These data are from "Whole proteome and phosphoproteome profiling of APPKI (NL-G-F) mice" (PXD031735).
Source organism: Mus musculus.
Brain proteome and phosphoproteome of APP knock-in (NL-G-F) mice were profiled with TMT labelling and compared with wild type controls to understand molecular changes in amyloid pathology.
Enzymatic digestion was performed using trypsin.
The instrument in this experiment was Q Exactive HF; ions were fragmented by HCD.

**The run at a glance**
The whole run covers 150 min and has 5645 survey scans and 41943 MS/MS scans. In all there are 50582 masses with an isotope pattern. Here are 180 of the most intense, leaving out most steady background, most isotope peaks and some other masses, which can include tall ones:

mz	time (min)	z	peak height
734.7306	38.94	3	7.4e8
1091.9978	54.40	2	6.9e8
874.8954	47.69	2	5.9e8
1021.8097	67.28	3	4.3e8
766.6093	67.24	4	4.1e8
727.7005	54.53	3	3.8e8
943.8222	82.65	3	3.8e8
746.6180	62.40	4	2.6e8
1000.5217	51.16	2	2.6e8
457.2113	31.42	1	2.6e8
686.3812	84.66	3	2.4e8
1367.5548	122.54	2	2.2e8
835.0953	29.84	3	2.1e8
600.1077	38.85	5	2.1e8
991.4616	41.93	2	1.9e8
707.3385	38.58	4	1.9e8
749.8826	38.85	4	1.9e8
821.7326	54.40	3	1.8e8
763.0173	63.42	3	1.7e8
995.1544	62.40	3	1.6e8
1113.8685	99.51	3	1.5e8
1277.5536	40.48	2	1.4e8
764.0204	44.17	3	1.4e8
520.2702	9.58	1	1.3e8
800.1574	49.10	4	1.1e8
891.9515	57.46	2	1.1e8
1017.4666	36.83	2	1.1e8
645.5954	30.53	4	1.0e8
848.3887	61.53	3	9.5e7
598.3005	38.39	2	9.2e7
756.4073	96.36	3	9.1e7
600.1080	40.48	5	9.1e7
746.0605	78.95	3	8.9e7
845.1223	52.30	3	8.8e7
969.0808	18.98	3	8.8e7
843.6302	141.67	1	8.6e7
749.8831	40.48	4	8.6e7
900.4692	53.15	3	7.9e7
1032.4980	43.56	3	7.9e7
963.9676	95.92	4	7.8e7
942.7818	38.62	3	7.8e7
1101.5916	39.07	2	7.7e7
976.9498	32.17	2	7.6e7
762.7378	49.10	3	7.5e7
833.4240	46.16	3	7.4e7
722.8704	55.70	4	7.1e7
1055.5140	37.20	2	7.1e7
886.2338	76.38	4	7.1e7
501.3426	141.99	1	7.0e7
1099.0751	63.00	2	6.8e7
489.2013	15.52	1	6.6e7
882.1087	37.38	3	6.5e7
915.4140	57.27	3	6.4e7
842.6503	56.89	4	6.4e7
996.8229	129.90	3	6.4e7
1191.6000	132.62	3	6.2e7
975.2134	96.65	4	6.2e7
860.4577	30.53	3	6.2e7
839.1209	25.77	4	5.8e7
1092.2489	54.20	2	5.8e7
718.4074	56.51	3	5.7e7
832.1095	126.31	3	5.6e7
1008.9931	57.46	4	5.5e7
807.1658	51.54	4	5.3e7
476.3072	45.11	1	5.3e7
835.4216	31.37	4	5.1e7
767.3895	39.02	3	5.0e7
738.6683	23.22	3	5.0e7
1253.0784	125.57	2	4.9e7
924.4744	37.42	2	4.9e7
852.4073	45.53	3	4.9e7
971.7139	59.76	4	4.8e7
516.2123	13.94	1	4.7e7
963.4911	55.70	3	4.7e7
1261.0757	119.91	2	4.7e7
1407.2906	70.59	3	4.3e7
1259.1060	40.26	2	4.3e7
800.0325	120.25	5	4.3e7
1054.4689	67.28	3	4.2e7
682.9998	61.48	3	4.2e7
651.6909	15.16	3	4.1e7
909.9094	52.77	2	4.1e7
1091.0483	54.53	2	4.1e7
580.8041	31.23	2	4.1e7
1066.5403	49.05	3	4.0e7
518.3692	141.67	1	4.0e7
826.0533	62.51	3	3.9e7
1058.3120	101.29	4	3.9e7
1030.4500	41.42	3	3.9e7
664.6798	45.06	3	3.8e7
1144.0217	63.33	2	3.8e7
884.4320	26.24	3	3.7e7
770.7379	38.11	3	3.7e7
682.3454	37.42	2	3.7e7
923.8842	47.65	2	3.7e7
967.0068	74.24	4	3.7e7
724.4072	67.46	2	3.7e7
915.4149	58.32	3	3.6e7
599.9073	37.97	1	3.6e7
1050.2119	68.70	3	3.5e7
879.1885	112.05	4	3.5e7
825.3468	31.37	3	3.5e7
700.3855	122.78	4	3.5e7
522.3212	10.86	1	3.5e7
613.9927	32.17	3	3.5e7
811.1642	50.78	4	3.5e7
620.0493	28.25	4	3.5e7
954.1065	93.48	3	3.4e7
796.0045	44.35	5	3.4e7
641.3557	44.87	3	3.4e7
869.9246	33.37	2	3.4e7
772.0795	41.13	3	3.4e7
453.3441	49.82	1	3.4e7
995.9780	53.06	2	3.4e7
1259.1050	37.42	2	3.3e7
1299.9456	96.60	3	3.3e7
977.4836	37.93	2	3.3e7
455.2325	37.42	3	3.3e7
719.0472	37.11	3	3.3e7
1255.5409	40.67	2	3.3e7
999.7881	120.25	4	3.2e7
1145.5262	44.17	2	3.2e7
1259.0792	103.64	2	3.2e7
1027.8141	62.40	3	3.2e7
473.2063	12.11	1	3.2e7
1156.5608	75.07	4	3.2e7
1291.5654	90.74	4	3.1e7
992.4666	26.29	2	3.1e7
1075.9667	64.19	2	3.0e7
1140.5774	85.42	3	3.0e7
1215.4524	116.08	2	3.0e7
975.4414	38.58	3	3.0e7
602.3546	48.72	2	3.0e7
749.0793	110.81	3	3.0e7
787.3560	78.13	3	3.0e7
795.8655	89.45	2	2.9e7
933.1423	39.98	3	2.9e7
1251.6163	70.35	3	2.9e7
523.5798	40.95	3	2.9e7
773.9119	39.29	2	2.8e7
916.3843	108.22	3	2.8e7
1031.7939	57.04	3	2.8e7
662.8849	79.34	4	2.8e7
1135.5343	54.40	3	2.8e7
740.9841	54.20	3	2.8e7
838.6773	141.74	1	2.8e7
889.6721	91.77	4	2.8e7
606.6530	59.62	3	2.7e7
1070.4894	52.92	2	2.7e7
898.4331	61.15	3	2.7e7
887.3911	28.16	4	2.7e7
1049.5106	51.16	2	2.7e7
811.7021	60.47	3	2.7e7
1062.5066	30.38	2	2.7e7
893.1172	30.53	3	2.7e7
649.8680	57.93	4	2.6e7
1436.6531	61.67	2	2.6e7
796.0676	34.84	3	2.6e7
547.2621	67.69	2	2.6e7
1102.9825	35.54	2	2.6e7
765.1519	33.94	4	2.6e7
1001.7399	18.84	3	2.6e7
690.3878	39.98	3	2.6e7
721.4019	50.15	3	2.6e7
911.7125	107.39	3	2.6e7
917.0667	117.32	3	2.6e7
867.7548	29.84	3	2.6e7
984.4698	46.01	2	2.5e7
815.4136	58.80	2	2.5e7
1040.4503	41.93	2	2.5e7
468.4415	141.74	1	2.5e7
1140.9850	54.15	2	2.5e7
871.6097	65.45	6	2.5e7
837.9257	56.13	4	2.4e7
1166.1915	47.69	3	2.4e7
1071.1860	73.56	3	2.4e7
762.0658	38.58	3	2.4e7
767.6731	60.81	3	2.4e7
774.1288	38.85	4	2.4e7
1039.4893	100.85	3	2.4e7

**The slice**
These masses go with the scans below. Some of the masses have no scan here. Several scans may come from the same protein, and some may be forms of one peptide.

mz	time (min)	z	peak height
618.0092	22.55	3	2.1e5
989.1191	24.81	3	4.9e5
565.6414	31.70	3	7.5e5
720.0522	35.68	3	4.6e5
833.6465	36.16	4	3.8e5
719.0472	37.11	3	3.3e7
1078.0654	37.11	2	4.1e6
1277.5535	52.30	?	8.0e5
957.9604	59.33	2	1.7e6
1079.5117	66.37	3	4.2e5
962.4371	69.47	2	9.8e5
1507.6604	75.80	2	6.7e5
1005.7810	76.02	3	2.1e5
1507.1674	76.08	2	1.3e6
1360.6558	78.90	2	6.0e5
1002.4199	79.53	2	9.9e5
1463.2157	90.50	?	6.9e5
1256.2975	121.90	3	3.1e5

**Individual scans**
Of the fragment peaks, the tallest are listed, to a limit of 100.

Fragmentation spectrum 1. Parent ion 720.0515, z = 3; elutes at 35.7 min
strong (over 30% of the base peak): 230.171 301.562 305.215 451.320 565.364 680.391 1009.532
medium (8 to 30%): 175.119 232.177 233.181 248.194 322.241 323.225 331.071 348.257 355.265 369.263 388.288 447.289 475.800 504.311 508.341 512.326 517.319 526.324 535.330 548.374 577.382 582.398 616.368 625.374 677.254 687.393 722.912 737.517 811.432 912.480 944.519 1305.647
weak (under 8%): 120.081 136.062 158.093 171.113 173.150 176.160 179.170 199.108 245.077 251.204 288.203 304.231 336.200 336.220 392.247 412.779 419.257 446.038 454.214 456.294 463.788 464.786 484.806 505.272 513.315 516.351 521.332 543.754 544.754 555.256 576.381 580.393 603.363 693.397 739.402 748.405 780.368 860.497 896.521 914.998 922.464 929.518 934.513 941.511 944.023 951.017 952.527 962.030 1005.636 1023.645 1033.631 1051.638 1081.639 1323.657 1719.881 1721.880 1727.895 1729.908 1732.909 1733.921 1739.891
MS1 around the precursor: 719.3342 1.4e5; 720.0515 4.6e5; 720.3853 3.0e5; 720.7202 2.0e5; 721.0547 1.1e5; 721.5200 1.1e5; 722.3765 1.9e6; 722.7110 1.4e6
Fragment assignments: y(1)+ +K(tmtpro) 451.320, y(2)+ +G 508.341, y(3)+ +G 565.364, y(4)+ +N(deam) 680.391, y(5)+ +M 811.432, b(1)+ +(tmtpro)-K(tmtpro) 737.517, b(1)++ 369.263, b(2)++ +S 412.779, b(3)++ +S 456.294, b(4)++ +G 484.806, b(5)++ +T 535.330, y(11)-H3PO4+ 1323.657, b(3)-H2O++ 447.289, b(4)-H2O++ 475.800, b(5)-H2O+ 1051.638, b(5)-H2O++ 526.324, b(7)-H3PO4++ 625.374, b(9)-H3PO4++ 748.405, p-H3PO4+++ 687.393, whole tag 305.215
Likeliest peptide: (tmtpro)-K(tmtpro)SSGTPT(ph)MN(deam)GGK(tmtpro) - 90%
Protein: Fibroblast growth factor 12 (Fgf12, P61329)

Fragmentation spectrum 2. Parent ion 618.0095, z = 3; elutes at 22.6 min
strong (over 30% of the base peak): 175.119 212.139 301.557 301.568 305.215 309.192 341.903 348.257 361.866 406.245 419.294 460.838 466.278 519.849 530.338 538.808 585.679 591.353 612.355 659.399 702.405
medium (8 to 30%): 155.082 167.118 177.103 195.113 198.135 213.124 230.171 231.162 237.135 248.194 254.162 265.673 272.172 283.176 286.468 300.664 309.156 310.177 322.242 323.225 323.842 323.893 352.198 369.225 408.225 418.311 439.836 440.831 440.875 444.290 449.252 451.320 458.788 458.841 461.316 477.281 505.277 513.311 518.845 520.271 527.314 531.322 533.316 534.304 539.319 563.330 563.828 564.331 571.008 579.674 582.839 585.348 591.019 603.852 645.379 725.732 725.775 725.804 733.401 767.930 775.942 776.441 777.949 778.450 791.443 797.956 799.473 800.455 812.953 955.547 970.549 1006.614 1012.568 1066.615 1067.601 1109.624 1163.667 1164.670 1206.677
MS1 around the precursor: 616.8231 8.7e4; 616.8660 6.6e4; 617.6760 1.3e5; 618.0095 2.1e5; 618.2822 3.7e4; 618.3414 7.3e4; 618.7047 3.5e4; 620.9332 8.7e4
Fragment assignments: y(1)+ +R 175.119, y(2)+ +P 272.172, y(3)+ +P 369.225, y(4)+ +P 466.278, y(11)++ 563.828, y(12)++ +P 612.355, b(1)+ +(tmtpro)-R 461.316, b(1)++ 231.162, y(2)-H2O+ 254.162, y(3)-NH3+ 352.198, y(4)-NH3+ 449.252, y(6)-NH3+ 702.405, y(9)-NH3+ 955.547, y(10)-NH3+ 1012.568, y(11)-NH3+ 1109.624, y(12)-NH3+ 1206.677, b(2)-H3PO4+ 530.338, b(2)-H3PO4++ 265.673, int. PGPG 309.156, int. PGPGV 408.225, int. PPGPGV 505.277, whole tag 305.215, y(11)++ 13C 564.331
Likeliest peptide: (tmtpro)-RS(ph)PPGPGVPRPPPR with an M+1 precursor - 99%
Protein: Transmembrane protein 163 (Tmem163, Q8C996)

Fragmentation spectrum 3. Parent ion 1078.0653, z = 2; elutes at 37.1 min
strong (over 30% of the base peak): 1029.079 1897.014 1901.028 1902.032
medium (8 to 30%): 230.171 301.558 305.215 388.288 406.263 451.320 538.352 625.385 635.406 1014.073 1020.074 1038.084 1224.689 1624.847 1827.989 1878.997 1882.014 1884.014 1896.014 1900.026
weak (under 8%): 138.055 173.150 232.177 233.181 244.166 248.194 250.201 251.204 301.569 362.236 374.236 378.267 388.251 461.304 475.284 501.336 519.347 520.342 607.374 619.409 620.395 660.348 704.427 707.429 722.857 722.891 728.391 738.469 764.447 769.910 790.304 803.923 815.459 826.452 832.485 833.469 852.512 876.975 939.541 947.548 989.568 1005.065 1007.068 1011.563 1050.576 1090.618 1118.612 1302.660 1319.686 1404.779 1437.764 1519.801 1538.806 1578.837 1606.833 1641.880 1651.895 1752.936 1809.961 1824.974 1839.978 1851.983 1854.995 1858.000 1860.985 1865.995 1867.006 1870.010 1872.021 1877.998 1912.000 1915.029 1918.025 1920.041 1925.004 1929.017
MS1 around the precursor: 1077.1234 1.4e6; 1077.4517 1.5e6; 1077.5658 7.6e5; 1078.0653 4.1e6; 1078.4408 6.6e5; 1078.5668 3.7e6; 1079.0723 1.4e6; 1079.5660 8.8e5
Fragment assignments: y(1)+ +K(tmtpro) 451.320, y(2)+ +S 538.352, y(3)+ +S 625.385, y(4)+ +I 738.469, y(5)+ +N 852.512, y(6)+ +S 939.541, y(8)+ +RE 1224.689, b(1)+ +(tmtpro)-T 406.263, b(2)+ +L 519.347, b(3)+ +T 620.395, b(4)+ +S 707.429, b(5)+ +G 764.447, y(2)-H2O+ 520.342, y(3)-H2O+ 607.374, y(7)-H2O+ 1050.576, y(11)-H3PO4+ 1437.764, y(12)-H3PO4+ 1538.806, y(12)-H3PO4++ 769.910, y(13)-H3PO4+ 1651.895, y(13)-H3PO4++ 826.452, b(2)-H2O+ 501.336, b(6)-H3PO4+ 833.469, b(7)-H3PO4+ 989.568, b(8)-H3PO4+ 1118.612, b(10)-H3PO4+ 1319.686, b(10)-H3PO4++ 660.348, b(12)-H3PO4+ 1519.801, b(13)-H3PO4+ 1606.833, b(13)-H3PO4++ 803.923, a(1)+ 378.267, p-H3PO4++ 1029.079, whole tag 305.215
Likeliest peptide: (tmtpro)-TLTSGS(ph)RESNISSK(tmtpro) - 95%
Protein: BTB/POZ domain-containing protein KCTD16 (Kctd16, Q5DTY9)

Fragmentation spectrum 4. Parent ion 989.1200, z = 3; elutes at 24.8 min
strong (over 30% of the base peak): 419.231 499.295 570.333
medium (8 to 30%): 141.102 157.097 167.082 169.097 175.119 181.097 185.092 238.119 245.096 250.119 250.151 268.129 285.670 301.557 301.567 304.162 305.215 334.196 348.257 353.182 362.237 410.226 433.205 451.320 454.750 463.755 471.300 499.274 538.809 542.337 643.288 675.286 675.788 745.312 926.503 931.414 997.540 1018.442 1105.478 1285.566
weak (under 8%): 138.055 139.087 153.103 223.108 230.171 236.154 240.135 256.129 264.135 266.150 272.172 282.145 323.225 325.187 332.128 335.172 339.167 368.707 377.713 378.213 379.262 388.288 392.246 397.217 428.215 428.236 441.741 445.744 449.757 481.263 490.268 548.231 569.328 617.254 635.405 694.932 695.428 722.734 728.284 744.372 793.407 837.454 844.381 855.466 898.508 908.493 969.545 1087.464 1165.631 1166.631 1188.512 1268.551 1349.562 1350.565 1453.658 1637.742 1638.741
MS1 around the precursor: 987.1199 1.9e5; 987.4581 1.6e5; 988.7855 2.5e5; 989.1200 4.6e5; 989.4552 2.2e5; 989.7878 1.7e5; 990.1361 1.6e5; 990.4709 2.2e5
Fragment assignments: y(1)+ +R 175.119, y(2)+ +E 304.162, y(3)+ +E 433.205, y(4)+ +D 548.231, b(1)+ +(tmtpro)-G 362.237, b(2)+ +H 499.295, b(2)++ 250.151, b(3)+ +A 570.333, b(3)++ 285.670, b(4)++ +P 334.196, b(5)++ +S 377.713, b(6)+ +T 855.466, b(6)++ 428.236, b(7)+ +A 926.503, b(7)++ 463.755, b(8)+ +A 997.540, b(8)++ 499.274, b(10)+ +PA 1165.631, y(5)-H3PO4+ 617.254, y(6)-H3PO4+ 745.312, y(7)-H3PO4+ 844.381, y(8)-H3PO4+ 931.414, y(9)-H3PO4+ 1018.442, y(10)-H3PO4+ 1105.478, y(12)-H3PO4+ 1349.562, y(12)-H3PO4++ 675.286, b(4)-H2O++ 325.187, b(5)-H2O++ 368.707, b(6)-H2O+ 837.454, b(6)-H2O++ 419.231, b(7)-H2O+ 908.493, b(7)-H2O++ 454.750, b(8)-H2O++ 490.268, a(2)+ 471.300, a(3)+ 542.337, a(7)+ 898.508, a(8)+ 969.545, int. AP-CO 141.102, int. PS-CO 157.097, int. PS-H2O 167.082, int. AP 169.097, int. PS 185.092, int. APS-H2O 238.119, int. AAP 240.135, int. PM(ox) 245.096, int. APS 256.129, int. PSP-H2O 264.135, int. PAP 266.150, int. PSP 282.145, int. PM(ox)S 332.128, int. PAPS 353.182, int. PSTAA 428.215, whole tag 305.215, b(5)++ 13C 378.213, y(12)-H3PO4++ 13C 675.788, b(10)+ 13C 1166.631, y(12)-H3PO4+ 13C 1350.565
Likeliest peptide: (tmtpro)-GHAPSTAAPAPSPAPM(ox)SSSVQS(ph)DEER with an M+1 precursor - 99%
Protein: Transmembrane protein 163 (Tmem163, Q8C996)

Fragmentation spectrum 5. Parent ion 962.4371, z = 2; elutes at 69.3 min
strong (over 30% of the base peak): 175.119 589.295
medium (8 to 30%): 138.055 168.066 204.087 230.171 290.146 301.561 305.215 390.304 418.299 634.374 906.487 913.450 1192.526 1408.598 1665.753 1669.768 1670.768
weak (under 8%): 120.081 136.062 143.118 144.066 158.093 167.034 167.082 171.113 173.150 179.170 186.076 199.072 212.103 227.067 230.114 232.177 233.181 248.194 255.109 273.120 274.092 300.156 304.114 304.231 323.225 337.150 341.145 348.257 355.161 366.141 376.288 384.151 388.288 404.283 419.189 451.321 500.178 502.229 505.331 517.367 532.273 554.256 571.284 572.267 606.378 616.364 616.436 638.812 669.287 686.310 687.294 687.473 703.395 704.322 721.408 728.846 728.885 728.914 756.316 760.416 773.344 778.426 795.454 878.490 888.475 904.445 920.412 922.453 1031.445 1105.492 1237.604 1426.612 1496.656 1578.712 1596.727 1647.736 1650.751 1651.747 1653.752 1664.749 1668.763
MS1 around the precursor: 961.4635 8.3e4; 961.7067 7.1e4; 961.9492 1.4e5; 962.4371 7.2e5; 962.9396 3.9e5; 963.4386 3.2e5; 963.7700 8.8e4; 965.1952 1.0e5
Fragment assignments: y(1)+ +R 175.119, y(2)+ +D 290.146, y(3)+ +E 419.189, y(4)+ +L 532.273, y(5)+ +G 589.295, y(6)+ +D 704.322, b(1)+ +(tmtpro)-I 418.299, b(2)+ +S 505.331, b(3)+ +E 634.374, b(4)+ +S 721.408, b(5)+ +G 778.426, b(6)+ +Q 906.487, y(1)-NH3+ 158.093, y(2)-NH3+ 273.120, y(5)-H2O+ 571.284, y(5)-NH3+ 572.267, y(6)-H2O+ 686.310, y(6)-NH3+ 687.294, y(7)-H3PO4+ 773.344, y(8)-H3PO4+ 920.412, y(10)-H3PO4+ 1105.492, y(11)-H3PO4+ 1192.526, y(13)-H3PO4+ 1408.598, b(3)-H2O+ 616.364, b(4)-H2O+ 703.395, b(5)-H2O+ 760.416, b(6)-H2O+ 888.475, b(9)-H3PO4+ 1237.604, a(1)+ 390.304, a(3)+ 606.378, a(6)+ 878.490, p-H3PO4++ 913.450, int. GL-CO 143.118, int. GL 171.113, int. GLE 300.156, int. SES 304.114, immonium F 120.081, whole tag 305.215
Likeliest peptide: (tmtpro)-ISESGQFS(ph)DGLEDR - 99%
Protein: Transmembrane protein 163 (Tmem163, Q8C996)

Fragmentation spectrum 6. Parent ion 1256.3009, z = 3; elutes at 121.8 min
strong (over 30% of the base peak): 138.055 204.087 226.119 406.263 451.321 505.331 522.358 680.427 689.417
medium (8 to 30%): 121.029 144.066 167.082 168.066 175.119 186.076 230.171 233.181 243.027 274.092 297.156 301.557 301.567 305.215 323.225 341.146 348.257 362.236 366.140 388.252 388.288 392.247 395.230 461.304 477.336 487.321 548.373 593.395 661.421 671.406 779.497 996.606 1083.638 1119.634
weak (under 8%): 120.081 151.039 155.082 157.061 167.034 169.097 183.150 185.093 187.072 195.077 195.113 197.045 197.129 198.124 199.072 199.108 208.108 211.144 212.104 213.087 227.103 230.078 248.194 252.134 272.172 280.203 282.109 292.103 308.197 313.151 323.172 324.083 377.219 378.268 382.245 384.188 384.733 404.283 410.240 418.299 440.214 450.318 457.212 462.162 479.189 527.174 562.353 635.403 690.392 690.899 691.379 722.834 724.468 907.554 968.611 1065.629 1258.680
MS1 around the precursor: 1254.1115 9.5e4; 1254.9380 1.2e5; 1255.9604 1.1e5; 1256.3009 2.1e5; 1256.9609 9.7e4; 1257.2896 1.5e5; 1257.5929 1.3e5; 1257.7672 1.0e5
Fragment assignments: y(1)+ +K(tmtpro) 451.321, y(2)+ +A 522.358, y(3)+ +A 593.395, y(4)+ +S 680.427, y(5)+ +V 779.497, y(6)+ +Q 907.554, y(8)+ +PD 1119.634, b(1)+ +(tmtpro)-T 406.263, b(2)+ +V 505.331, b(4)+ +PS 689.417, b(7)+ +PPI 996.606, b(8)+ +S 1083.638, b(2)-H2O+ 487.321, b(4)-H2O+ 671.406, b(8)-H2O+ 1065.629, a(1)+ 378.268, a(2)+ 477.336, a(4)+ 661.421, a(7)+ 968.611, int. PS-H2O 167.082, int. PI-CO 183.150, int. PS 185.093, int. EG 187.072, int. PP 195.113, int. VP 197.129, int. PQ-CO 198.124, int. PI 211.144, int. PD 213.087, int. PQ 226.119, int. ND 230.078, int. PQA 297.156, int. PPI 308.197, int. SPQ 313.151, int. PDQ 341.146, int. SPQA 384.188, int. SPPI 395.230, int. PQAL 410.240, int. PDQV 440.214, whole tag 305.215
Likeliest peptide: (tmtpro)-TVPSPPISPQALVEGENDEQSS(ph)PDQVSAAK(tmtpro) with an M+1 precursor - 70%; alternatively (tmtpro)-TVPSPPISPQALVEGENDEQS(ph)SPDQVSAAK(tmtpro) with an M+1 precursor - 15%
The peaks do not settle the modification site.
Protein: E3 ubiquitin-protein ligase UBR4 (Ubr4, A2AN08)

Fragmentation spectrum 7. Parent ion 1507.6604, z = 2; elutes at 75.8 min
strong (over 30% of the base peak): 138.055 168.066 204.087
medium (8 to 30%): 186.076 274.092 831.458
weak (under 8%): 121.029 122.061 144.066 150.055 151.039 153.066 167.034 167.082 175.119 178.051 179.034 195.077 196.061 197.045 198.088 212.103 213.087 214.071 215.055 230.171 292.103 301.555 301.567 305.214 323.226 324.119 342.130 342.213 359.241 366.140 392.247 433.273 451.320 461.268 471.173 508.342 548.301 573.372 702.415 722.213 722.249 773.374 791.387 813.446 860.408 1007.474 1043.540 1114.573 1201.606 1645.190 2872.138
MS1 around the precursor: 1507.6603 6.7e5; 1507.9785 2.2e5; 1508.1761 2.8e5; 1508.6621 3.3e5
Fragment assignments: y(1)+ +R 175.119, y(3)+ +AL 359.241, y(5)+ +TL 573.372, y(6)+ +E 702.415, y(7)+ +E 831.458, y(9)+ +PD 1043.540, y(10)+ +A 1114.573, y(11)+ +S 1201.606, b(1)+ +(tmtpro)-S 392.247, y(3)-NH3+ 342.213, y(7)-H2O+ 813.446, b(2)-H3PO4+ 461.268, b(3)-H3PO4+ 548.301, b(5)-H3PO4+ 791.387, whole tag 305.214
Likeliest peptide: (tmtpro)-SS(ph)SNESFSSN(deam)QSADSAPDEETLALR - 45%; alternatively (tmtpro)-SS(ph)SNESFSSNQ(deam)SADSAPDEETLALR - 20%; alternatively (tmtpro)-SS(ph)SNESFSSNQSADSAPDEETLALR with an M+1 precursor - 15%; alternatively (tmtpro)-SSS(ph)NESFSSNQSADSAPDEETLALR with an M+1 precursor - 5%; alternatively something unlisted - 15%
Protein: Uncharacterized protein KIAA0513 (Kiaa0513, Q8R0A7)

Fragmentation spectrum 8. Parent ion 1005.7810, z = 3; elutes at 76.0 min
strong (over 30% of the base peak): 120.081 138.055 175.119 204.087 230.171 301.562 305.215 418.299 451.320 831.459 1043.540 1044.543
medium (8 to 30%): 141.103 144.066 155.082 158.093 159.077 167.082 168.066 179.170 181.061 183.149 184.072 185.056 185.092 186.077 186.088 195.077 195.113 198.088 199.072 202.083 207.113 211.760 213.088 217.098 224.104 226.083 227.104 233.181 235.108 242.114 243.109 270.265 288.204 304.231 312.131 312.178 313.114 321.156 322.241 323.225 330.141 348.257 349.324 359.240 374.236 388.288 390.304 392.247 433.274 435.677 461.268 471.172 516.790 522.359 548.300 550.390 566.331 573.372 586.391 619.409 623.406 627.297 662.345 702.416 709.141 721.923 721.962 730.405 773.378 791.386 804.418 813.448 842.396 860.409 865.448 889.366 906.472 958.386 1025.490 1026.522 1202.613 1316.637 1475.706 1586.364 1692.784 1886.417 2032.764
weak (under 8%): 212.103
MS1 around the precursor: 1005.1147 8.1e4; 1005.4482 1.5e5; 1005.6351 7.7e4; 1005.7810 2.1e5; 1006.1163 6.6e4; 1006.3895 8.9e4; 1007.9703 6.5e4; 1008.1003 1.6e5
Fragment assignments: y(1)+ +R 175.119, y(2)+ +L 288.204, y(3)+ +A 359.240, y(5)+ +TL 573.372, y(6)+ +E 702.416, y(7)+ +E 831.459, y(9)+ +PD 1043.540, y(12)+ +DSA 1316.637, b(1)+ +(tmtpro)-S 392.247, b(5)+ 889.366, y(1)-NH3+ 158.093, y(7)-H2O+ 813.448, y(9)-NH3+ 1026.522, b(2)-H2O+ 461.268, b(3)-H3PO4+ 548.300, b(4)-H3PO4+ 662.345, b(5)-H3PO4+ 791.386, b(6)-H2O+ 958.386, b(7)-H3PO4+ 1025.490, int. SNQ-H2O 312.131, int. SNQ 330.141, int. PDEE 471.172, immonium F 120.081, whole tag 305.215, y(9)+ 13C 1044.543
Likeliest peptide: (tmtpro)-SSS(ph)NESFSSNQSADSAPDEETLALR with an M+2 precursor - 45%; alternatively (tmtpro)-SS(ph)SNESFSSNQSADSAPDEETLALR with an M+2 precursor - 40%; alternatively (tmtpro)-SS(ph)SNESFSSN(deam)QSADSAPDEETLALR with an M+1 precursor - 5%
Protein: Uncharacterized protein KIAA0513 (Kiaa0513, Q8R0A7)

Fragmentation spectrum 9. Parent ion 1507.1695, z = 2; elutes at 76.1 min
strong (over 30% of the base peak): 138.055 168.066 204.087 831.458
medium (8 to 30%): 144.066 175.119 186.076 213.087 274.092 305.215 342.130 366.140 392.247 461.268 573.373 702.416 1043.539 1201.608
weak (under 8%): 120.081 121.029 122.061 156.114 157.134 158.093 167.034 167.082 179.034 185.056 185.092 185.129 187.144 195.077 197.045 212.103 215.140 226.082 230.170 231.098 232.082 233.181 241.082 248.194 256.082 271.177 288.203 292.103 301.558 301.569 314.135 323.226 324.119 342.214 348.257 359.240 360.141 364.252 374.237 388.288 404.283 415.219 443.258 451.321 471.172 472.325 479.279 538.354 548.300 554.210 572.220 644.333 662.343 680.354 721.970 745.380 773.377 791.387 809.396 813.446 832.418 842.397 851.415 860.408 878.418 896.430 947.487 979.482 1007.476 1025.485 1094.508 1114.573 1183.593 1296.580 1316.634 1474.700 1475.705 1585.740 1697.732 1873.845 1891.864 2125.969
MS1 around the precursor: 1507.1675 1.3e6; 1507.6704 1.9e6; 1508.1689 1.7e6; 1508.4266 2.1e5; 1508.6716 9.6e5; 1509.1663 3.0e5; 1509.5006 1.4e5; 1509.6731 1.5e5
Fragment assignments: y(1)+ +R 175.119, y(2)+ +L 288.203, y(3)+ +A 359.240, y(4)+ +L 472.325, y(5)+ +T 573.373, y(6)+ +E 702.416, y(7)+ +E 831.458, y(9)+ +PD 1043.539, y(10)+ +A 1114.573, y(11)+ +S 1201.608, y(12)+ +D 1316.634, y(14)+ +SA 1474.700, b(1)+ +(tmtpro)-S 392.247, b(2)+ +S 479.279, b(4)+ +SN 680.354, b(5)+ +E 809.396, b(6)+ +S 896.430, y(1)-NH3+ 158.093, y(2)-NH3+ 271.177, y(3)-NH3+ 342.214, y(7)-H2O+ 813.446, y(11)-H2O+ 1183.593, y(15)-NH3+ 1585.740, b(2)-H2O+ 461.268, b(3)-H2O+ 548.300, b(4)-H2O+ 662.343, b(5)-H2O+ 791.387, b(6)-H2O+ 878.418, b(7)-H2O+ 1025.485, a(1)+ 364.252, int. PDE-H2O 324.119, int. PDE 342.130, int. EET 360.141, int. ETLA 415.219, int. PDEE 471.172, int. PDEET 572.220, immonium F 120.081, whole tag 305.215, y(14)+ 13C 1475.705
Likeliest peptide: (tmtpro)-SSSNESFS(ph)SNQSADSAPDEETLALR - 45%; alternatively (tmtpro)-SSSNESFSS(ph)NQSADSAPDEETLALR - 30%; alternatively (tmtpro)-SSSNES(ph)FSSNQSADSAPDEETLALR - 20%
The peaks do not settle the modification site.
Protein: Uncharacterized protein KIAA0513 (Kiaa0513, Q8R0A7)

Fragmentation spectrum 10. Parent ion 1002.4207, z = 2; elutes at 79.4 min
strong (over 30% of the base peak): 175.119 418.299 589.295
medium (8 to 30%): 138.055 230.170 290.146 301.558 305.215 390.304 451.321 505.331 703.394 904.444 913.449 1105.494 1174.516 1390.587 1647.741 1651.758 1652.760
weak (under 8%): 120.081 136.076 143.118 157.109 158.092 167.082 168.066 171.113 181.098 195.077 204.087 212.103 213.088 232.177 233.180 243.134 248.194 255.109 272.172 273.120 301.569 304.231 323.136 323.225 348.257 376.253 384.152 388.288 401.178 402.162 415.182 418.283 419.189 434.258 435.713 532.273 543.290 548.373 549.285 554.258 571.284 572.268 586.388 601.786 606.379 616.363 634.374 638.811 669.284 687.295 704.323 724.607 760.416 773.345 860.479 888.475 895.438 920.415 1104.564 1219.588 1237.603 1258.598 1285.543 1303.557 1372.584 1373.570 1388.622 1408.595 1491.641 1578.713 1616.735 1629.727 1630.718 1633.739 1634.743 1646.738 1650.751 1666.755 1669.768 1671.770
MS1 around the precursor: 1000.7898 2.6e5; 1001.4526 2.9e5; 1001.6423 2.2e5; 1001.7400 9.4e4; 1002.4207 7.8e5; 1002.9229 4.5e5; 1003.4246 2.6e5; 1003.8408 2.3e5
Compared with scan 5, this peptide measures about 79.97 Da heavier. Recurring here: that scan's b(2)+, b(3)+, y(1)+, y(2)+, y(3)+, y(4)+, y(5)+ and y(6)+.
Fragment assignments: y(1)+ +R 175.119, y(2)+ +D 290.146, y(3)+ +E 419.189, y(4)+ +L 532.273, y(5)+ +G 589.295, y(6)+ +D 704.323, b(1)+ +(tmtpro)-I 418.299, b(2)+ +S 505.331, b(3)+ +E 634.374, y(1)-H2O+ 157.109, y(1)-NH3+ 158.092, y(2)-NH3+ 273.120, y(3)-H2O+ 401.178, y(3)-NH3+ 402.162, y(5)-H2O+ 571.284, y(5)-NH3+ 572.268, y(6)-NH3+ 687.295, y(7)-H3PO4+ 773.345, y(8)-H3PO4+ 920.415, y(10)-H3PO4+ 1105.494, b(3)-H2O+ 616.363, b(4)-H3PO4+ 703.394, b(5)-H3PO4+ 760.416, b(6)-H3PO4+ 888.475, a(1)+ 390.304, a(3)+ 606.379, int. GL-CO 143.118, int. GL 171.113, int. LE 243.134, int. DGLE 415.182, immonium F 120.081, whole tag 305.215
Likeliest peptide: (tmtpro)-ISES(ph)GQFS(ph)DGLEDR - 99%
Protein: Transmembrane protein 163 (Tmem163, Q8C996)

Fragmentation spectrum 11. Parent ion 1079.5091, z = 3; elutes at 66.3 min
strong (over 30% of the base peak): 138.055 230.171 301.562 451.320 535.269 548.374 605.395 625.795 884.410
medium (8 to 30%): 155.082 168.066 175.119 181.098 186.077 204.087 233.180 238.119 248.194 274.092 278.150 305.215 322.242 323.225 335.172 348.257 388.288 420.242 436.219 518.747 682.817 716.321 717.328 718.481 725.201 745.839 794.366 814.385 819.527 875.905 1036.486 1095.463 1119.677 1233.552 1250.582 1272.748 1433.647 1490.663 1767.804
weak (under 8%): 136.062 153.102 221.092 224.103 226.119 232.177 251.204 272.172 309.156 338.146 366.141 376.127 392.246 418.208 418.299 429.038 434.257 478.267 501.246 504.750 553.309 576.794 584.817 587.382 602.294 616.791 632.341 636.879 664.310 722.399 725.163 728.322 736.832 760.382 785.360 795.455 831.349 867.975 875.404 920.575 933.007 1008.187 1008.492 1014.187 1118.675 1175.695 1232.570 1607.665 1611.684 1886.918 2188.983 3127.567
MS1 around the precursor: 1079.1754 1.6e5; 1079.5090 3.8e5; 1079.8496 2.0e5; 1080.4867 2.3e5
Fragment assignments: y(1)+ +K(tmtpro) 451.320, y(2)+ +P 548.374, y(3)+ +G 605.395, y(4)+ +L 718.481, y(5)+ +T 819.527, y(6)+ +T 920.575, y(8)+ +PT 1118.675, y(9)+ +G 1175.695, y(10)+ +P 1272.748, y(10)++ 636.879, b(1)+ +(tmtpro)-D 420.242, b(2)+ +D 535.269, b(3)+ +E 664.310, b(6)+ +RSE 1036.486, b(6)++ 518.747, b(8)+ +VD 1250.582, b(8)++ 625.795, b(10)++ +GG 682.817, y(3)-H2O+ 587.382, b(8)-H2O+ 1232.570, b(8)-NH3+ 1233.552, b(8)-H2O++ 616.791, b(11)-H3PO4+ 1433.647, b(11)-H3PO4++ 717.328, b(12)-H3PO4+ 1490.663, b(12)-H3PO4++ 745.839, b(13)-H3PO4++ 794.366, a(1)+ 392.246, a(6)+ 1008.492, int. GP 155.082, int. PPT(ph) 376.127, whole tag 305.215, y(8)+ 13C 1119.677
Likeliest peptide: (tmtpro)-DDERSEVDGGS(ph)GPPT(ph)PGPTTTLGPK(tmtpro) with an M+1 precursor - 99%
Protein: Snf2-related CREBBP activator protein (Srcap, A0A087WQ44)

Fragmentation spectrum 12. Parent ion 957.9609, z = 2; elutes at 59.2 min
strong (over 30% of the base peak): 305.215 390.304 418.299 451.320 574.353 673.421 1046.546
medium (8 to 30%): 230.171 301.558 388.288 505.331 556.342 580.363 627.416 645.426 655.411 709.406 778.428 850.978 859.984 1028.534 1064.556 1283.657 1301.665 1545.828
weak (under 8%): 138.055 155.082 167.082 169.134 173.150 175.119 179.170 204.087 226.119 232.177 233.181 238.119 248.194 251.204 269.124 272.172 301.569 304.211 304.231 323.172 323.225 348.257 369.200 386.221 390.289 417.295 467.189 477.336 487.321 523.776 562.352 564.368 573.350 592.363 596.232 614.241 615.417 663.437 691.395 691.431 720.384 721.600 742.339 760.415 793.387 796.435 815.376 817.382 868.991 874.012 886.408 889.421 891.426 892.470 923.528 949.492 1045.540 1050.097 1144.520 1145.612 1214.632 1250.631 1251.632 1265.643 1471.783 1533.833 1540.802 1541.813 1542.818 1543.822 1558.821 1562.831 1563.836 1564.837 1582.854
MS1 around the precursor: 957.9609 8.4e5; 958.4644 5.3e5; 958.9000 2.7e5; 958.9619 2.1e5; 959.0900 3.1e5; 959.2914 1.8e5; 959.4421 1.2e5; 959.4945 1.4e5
Fragment assignments: y(1)+ +K(tmtpro) 451.320, y(2)+ +E 580.363, y(3)+ +E 709.406, y(7)+ 1144.520, b(1)+ +(tmtpro)-I 418.299, b(2)+ +S 505.331, y(2)-H2O+ 562.352, y(3)-H2O+ 691.395, y(4)-H3PO4+ 778.428, y(5)-H3PO4+ 892.470, y(6)-H3PO4+ 949.492, y(7)-H3PO4+ 1046.546, y(7)-H3PO4++ 523.776, y(8)-H3PO4+ 1145.612, b(2)-H2O+ 487.321, b(3)-H3PO4+ 574.353, b(4)-H3PO4+ 673.421, a(1)+ 390.304, a(2)+ 477.336, int. PG 155.082, int. PGN 269.124, whole tag 305.215
Likeliest peptide: (tmtpro)-ISS(ph)VPGNS(ph)EEK(tmtpro) - 98%
Protein: G protein-activated inward rectifier potassium channel 1 (Kcnj3, P63250)

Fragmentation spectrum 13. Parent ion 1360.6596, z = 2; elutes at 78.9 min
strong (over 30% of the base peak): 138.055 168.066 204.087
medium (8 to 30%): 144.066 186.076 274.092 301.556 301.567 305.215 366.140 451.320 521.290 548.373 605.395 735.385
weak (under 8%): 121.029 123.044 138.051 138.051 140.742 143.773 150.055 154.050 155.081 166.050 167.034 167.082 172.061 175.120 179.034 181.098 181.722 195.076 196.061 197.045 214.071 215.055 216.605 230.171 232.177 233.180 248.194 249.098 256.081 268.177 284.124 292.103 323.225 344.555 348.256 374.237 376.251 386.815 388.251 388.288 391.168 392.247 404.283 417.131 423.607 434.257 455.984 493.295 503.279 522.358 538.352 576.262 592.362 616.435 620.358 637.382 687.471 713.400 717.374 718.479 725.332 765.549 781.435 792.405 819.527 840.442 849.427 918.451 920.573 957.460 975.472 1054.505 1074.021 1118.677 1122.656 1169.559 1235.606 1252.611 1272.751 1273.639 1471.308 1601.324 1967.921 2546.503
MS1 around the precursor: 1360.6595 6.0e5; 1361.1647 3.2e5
Fragment assignments: y(1)+ +K(tmtpro) 451.320, y(2)+ +P 548.373, y(3)+ +G 605.395, y(4)+ +L 718.479, y(5)+ +T 819.527, y(6)+ +T 920.573, y(8)+ +PT 1118.677, y(10)+ +PG 1272.751, b(1)+ +(tmtpro)-S 392.247, b(2)+ +E 521.290, b(3)+ +V 620.358, b(4)+ +D 735.385, b(5)+ +G 792.405, b(6)+ +G 849.427, y(17)-H2O+ 1967.921, b(2)-H2O+ 503.279, b(4)-H2O+ 717.374, b(7)-H3PO4+ 918.451, b(8)-H3PO4+ 975.472, a(2)+ 493.295, a(3)+ 592.362, whole tag 305.215
Likeliest peptide: (tmtpro)-SEVDGGS(ph)GPPT(ph)PGPTTTLGPK(tmtpro) - 99%
Protein: Snf2-related CREBBP activator protein (Srcap, A0A087WQ44)

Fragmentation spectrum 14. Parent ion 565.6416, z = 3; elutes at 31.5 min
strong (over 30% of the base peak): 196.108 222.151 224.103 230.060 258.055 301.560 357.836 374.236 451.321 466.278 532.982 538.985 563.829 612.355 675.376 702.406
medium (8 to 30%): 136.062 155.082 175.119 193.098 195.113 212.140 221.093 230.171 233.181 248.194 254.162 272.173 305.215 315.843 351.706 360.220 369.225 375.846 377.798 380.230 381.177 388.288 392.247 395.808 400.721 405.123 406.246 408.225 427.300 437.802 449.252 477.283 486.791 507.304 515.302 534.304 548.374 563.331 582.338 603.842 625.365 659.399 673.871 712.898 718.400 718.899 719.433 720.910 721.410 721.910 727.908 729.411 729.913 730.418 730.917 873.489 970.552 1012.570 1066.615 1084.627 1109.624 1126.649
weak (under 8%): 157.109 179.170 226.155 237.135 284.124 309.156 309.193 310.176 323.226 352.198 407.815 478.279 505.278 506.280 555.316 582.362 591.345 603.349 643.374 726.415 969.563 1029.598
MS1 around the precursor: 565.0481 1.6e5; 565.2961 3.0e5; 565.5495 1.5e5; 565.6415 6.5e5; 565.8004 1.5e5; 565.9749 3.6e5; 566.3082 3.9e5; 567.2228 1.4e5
Fragment assignments: y(1)+ +R 175.119, y(2)+ +P 272.173, y(3)+ +P 369.225, y(4)+ +P 466.278, y(6)+ +PR 719.433, y(6)++ 360.220, y(9)++ +PGV 486.791, y(10)+ +G 1029.598, y(10)++ 515.302, y(11)+ +P 1126.649, y(11)++ 563.829, y(12)++ +P 612.355, y(1)-H2O+ 157.109, y(2)-H2O+ 254.162, y(3)-NH3+ 352.198, y(4)-NH3+ 449.252, y(6)-NH3+ 702.406, y(6)-NH3++ 351.706, y(9)-NH3++ 478.279, y(10)-NH3+ 1012.570, y(11)-NH3+ 1109.624, y(11)-NH3++ 555.316, y(12)-NH3++ 603.842, b(4)-H3PO4+ 625.365, p-H3PO4+++ 532.982, int. PGPG 309.156, int. PGPGV 408.225, int. PPGPGV 505.278, int. PGVPR 507.304, whole tag 305.215
Likeliest peptide: (tmtpro)-S(ph)PPGPGVPRPPPR - 99%
Protein: Transmembrane protein 163 (Tmem163, Q8C996)

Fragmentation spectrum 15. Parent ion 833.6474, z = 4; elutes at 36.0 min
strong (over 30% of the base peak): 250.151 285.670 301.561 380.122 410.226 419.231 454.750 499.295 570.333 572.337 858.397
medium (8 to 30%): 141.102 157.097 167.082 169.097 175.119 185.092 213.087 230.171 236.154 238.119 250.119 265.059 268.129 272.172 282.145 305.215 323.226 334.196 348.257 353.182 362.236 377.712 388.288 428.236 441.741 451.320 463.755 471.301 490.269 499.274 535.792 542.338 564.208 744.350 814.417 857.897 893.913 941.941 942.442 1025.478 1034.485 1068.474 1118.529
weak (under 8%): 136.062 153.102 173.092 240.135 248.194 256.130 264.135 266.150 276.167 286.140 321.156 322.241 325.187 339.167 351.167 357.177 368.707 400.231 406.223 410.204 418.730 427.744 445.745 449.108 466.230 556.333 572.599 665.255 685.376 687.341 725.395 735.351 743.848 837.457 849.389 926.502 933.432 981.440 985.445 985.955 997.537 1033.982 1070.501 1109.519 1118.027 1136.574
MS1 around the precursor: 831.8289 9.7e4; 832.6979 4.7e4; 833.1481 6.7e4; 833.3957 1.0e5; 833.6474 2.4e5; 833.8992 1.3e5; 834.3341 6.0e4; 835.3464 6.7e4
Fragment assignments: y(1)+ +R 175.119, y(2)+ +P 272.172, y(3)+ +Q 400.231, y(4)+ +R 556.333, y(5)+ +E 685.376, y(6)+ +E 814.417, b(1)+ +(tmtpro)-G 362.236, b(2)+ +H 499.295, b(2)++ 250.151, b(3)+ +A 570.333, b(3)++ 285.670, b(4)++ +P 334.196, b(5)++ +S 377.712, b(6)++ +T 428.236, b(7)+ +A 926.502, b(7)++ 463.755, b(8)+ +A 997.537, b(8)++ 499.274, y(13)-H3PO4++ 743.848, y(15)-H3PO4++ 857.897, y(17)-H3PO4++ 941.941, y(19)-H3PO4++ 1033.982, y(21)-H3PO4++ 1118.027, b(4)-H2O++ 325.187, b(5)-H2O++ 368.707, b(6)-H2O+ 837.457, b(6)-H2O++ 419.231, b(7)-H2O++ 454.750, b(8)-H2O++ 490.269, a(2)+ 471.301, a(3)+ 542.338, int. AP-CO 141.102, int. PS-CO 157.097, int. PS-H2O 167.082, int. AP 169.097, int. TA 173.092, int. PS 185.092, int. APS-H2O 238.119, int. AAP 240.135, int. APS 256.130, int. PSP-H2O 264.135, int. PAP 266.150, int. PST-H2O 268.129, int. PSP 282.145, int. PST 286.140, int. PAPS 353.182, int. APST 357.177, whole tag 305.215, y(13)-H3PO4++ 13C 744.350, y(15)-H3PO4++ 13C 858.397, y(17)-H3PO4++ 13C 942.442, y(19)-H3PO4++ 13C 1034.485, y(21)-H3PO4++ 13C 1118.529
Likeliest peptide: (tmtpro)-GHAPSTAAPAPSPAPMSSSVQS(ph)DEERQPR with an M+2 precursor - 35%; alternatively (tmtpro)-GHAPSTAAPAPSPAPMSS(ph)SVQSDEERQPR with an M+2 precursor - 25%; alternatively (tmtpro)-GHAPSTAAPAPSPAPMS(ph)SSVQSDEERQPR with an M+2 precursor - 20%; alternatively (tmtpro)-GHAPSTAAPAPSPAPMSSS(ph)VQSDEERQPR with an M+2 precursor - 15%
The peaks do not settle the modification site.
Protein: Transmembrane protein 163 (Tmem163, Q8C996)

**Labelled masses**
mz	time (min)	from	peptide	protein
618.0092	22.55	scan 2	(tmtpro)-RS(ph)PPGPGVPRPPPR with an M+1 precursor	Tmem163
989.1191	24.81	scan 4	(tmtpro)-GHAPSTAAPAPSPAPM(ox)SSSVQS(ph)DEER with an M+1 precursor	Tmem163
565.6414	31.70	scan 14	(tmtpro)-S(ph)PPGPGVPRPPPR	Tmem163
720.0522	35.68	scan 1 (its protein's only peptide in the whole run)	(tmtpro)-K(tmtpro)SSGTPT(ph)MN(deam)GGK(tmtpro)	Fgf12 (rests on one peptide)
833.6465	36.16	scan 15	(tmtpro)-GHAPSTAAPAPSPAPMSSSVQS(ph)DEERQPR with an M+2 precursor (site uncertain)	Tmem163
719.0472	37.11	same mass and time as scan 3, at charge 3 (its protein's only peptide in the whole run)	(tmtpro)-TLTSGS(ph)RESNISSK(tmtpro)	Kctd16 (rests on one peptide)
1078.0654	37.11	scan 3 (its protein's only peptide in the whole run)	(tmtpro)-TLTSGS(ph)RESNISSK(tmtpro)	Kctd16 (rests on one peptide)
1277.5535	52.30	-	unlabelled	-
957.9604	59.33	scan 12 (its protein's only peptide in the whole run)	(tmtpro)-ISS(ph)VPGNS(ph)EEK(tmtpro)	Kcnj3 (rests on one peptide)
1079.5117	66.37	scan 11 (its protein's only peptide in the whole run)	(tmtpro)-DDERSEVDGGS(ph)GPPT(ph)PGPTTTLGPK(tmtpro) with an M+1 precursor	Srcap (rests on one peptide)
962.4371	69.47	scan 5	(tmtpro)-ISESGQFS(ph)DGLEDR	Tmem163
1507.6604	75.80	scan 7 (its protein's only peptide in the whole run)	(tmtpro)-SS(ph)SNESFSSN(deam)QSADSAPDEETLALR (modification uncertain)	Kiaa0513 (rests on one peptide)
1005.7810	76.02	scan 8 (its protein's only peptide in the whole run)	(tmtpro)-SSS(ph)NESFSSNQSADSAPDEETLALR with an M+2 precursor (modification uncertain)	Kiaa0513 (rests on one peptide)
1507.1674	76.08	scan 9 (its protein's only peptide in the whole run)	(tmtpro)-SSSNESFS(ph)SNQSADSAPDEETLALR (site uncertain)	Kiaa0513 (rests on one peptide)
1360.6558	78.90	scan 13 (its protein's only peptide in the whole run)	(tmtpro)-SEVDGGS(ph)GPPT(ph)PGPTTTLGPK(tmtpro)	Srcap (rests on one peptide)
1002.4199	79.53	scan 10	(tmtpro)-ISES(ph)GQFS(ph)DGLEDR	Tmem163
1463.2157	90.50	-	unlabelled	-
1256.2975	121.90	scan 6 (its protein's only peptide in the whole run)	(tmtpro)-TVPSPPISPQALVEGENDEQSS(ph)PDQVSAAK(tmtpro) with an M+1 precursor (site uncertain)	Ubr4 (rests on one peptide)

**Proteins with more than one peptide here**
- Scans 2, 4, 5, 10, 14 and 15: 5 peptides of Transmembrane protein 163 (Tmem163, Q8C996). These scans cover residues 10-66 of its 288 residues.
- Scans 11 and 13: 2 peptides of Snf2-related CREBBP activator protein (Srcap, A0A087WQ44). These scans cover residues 569-593 of its 3271 residues.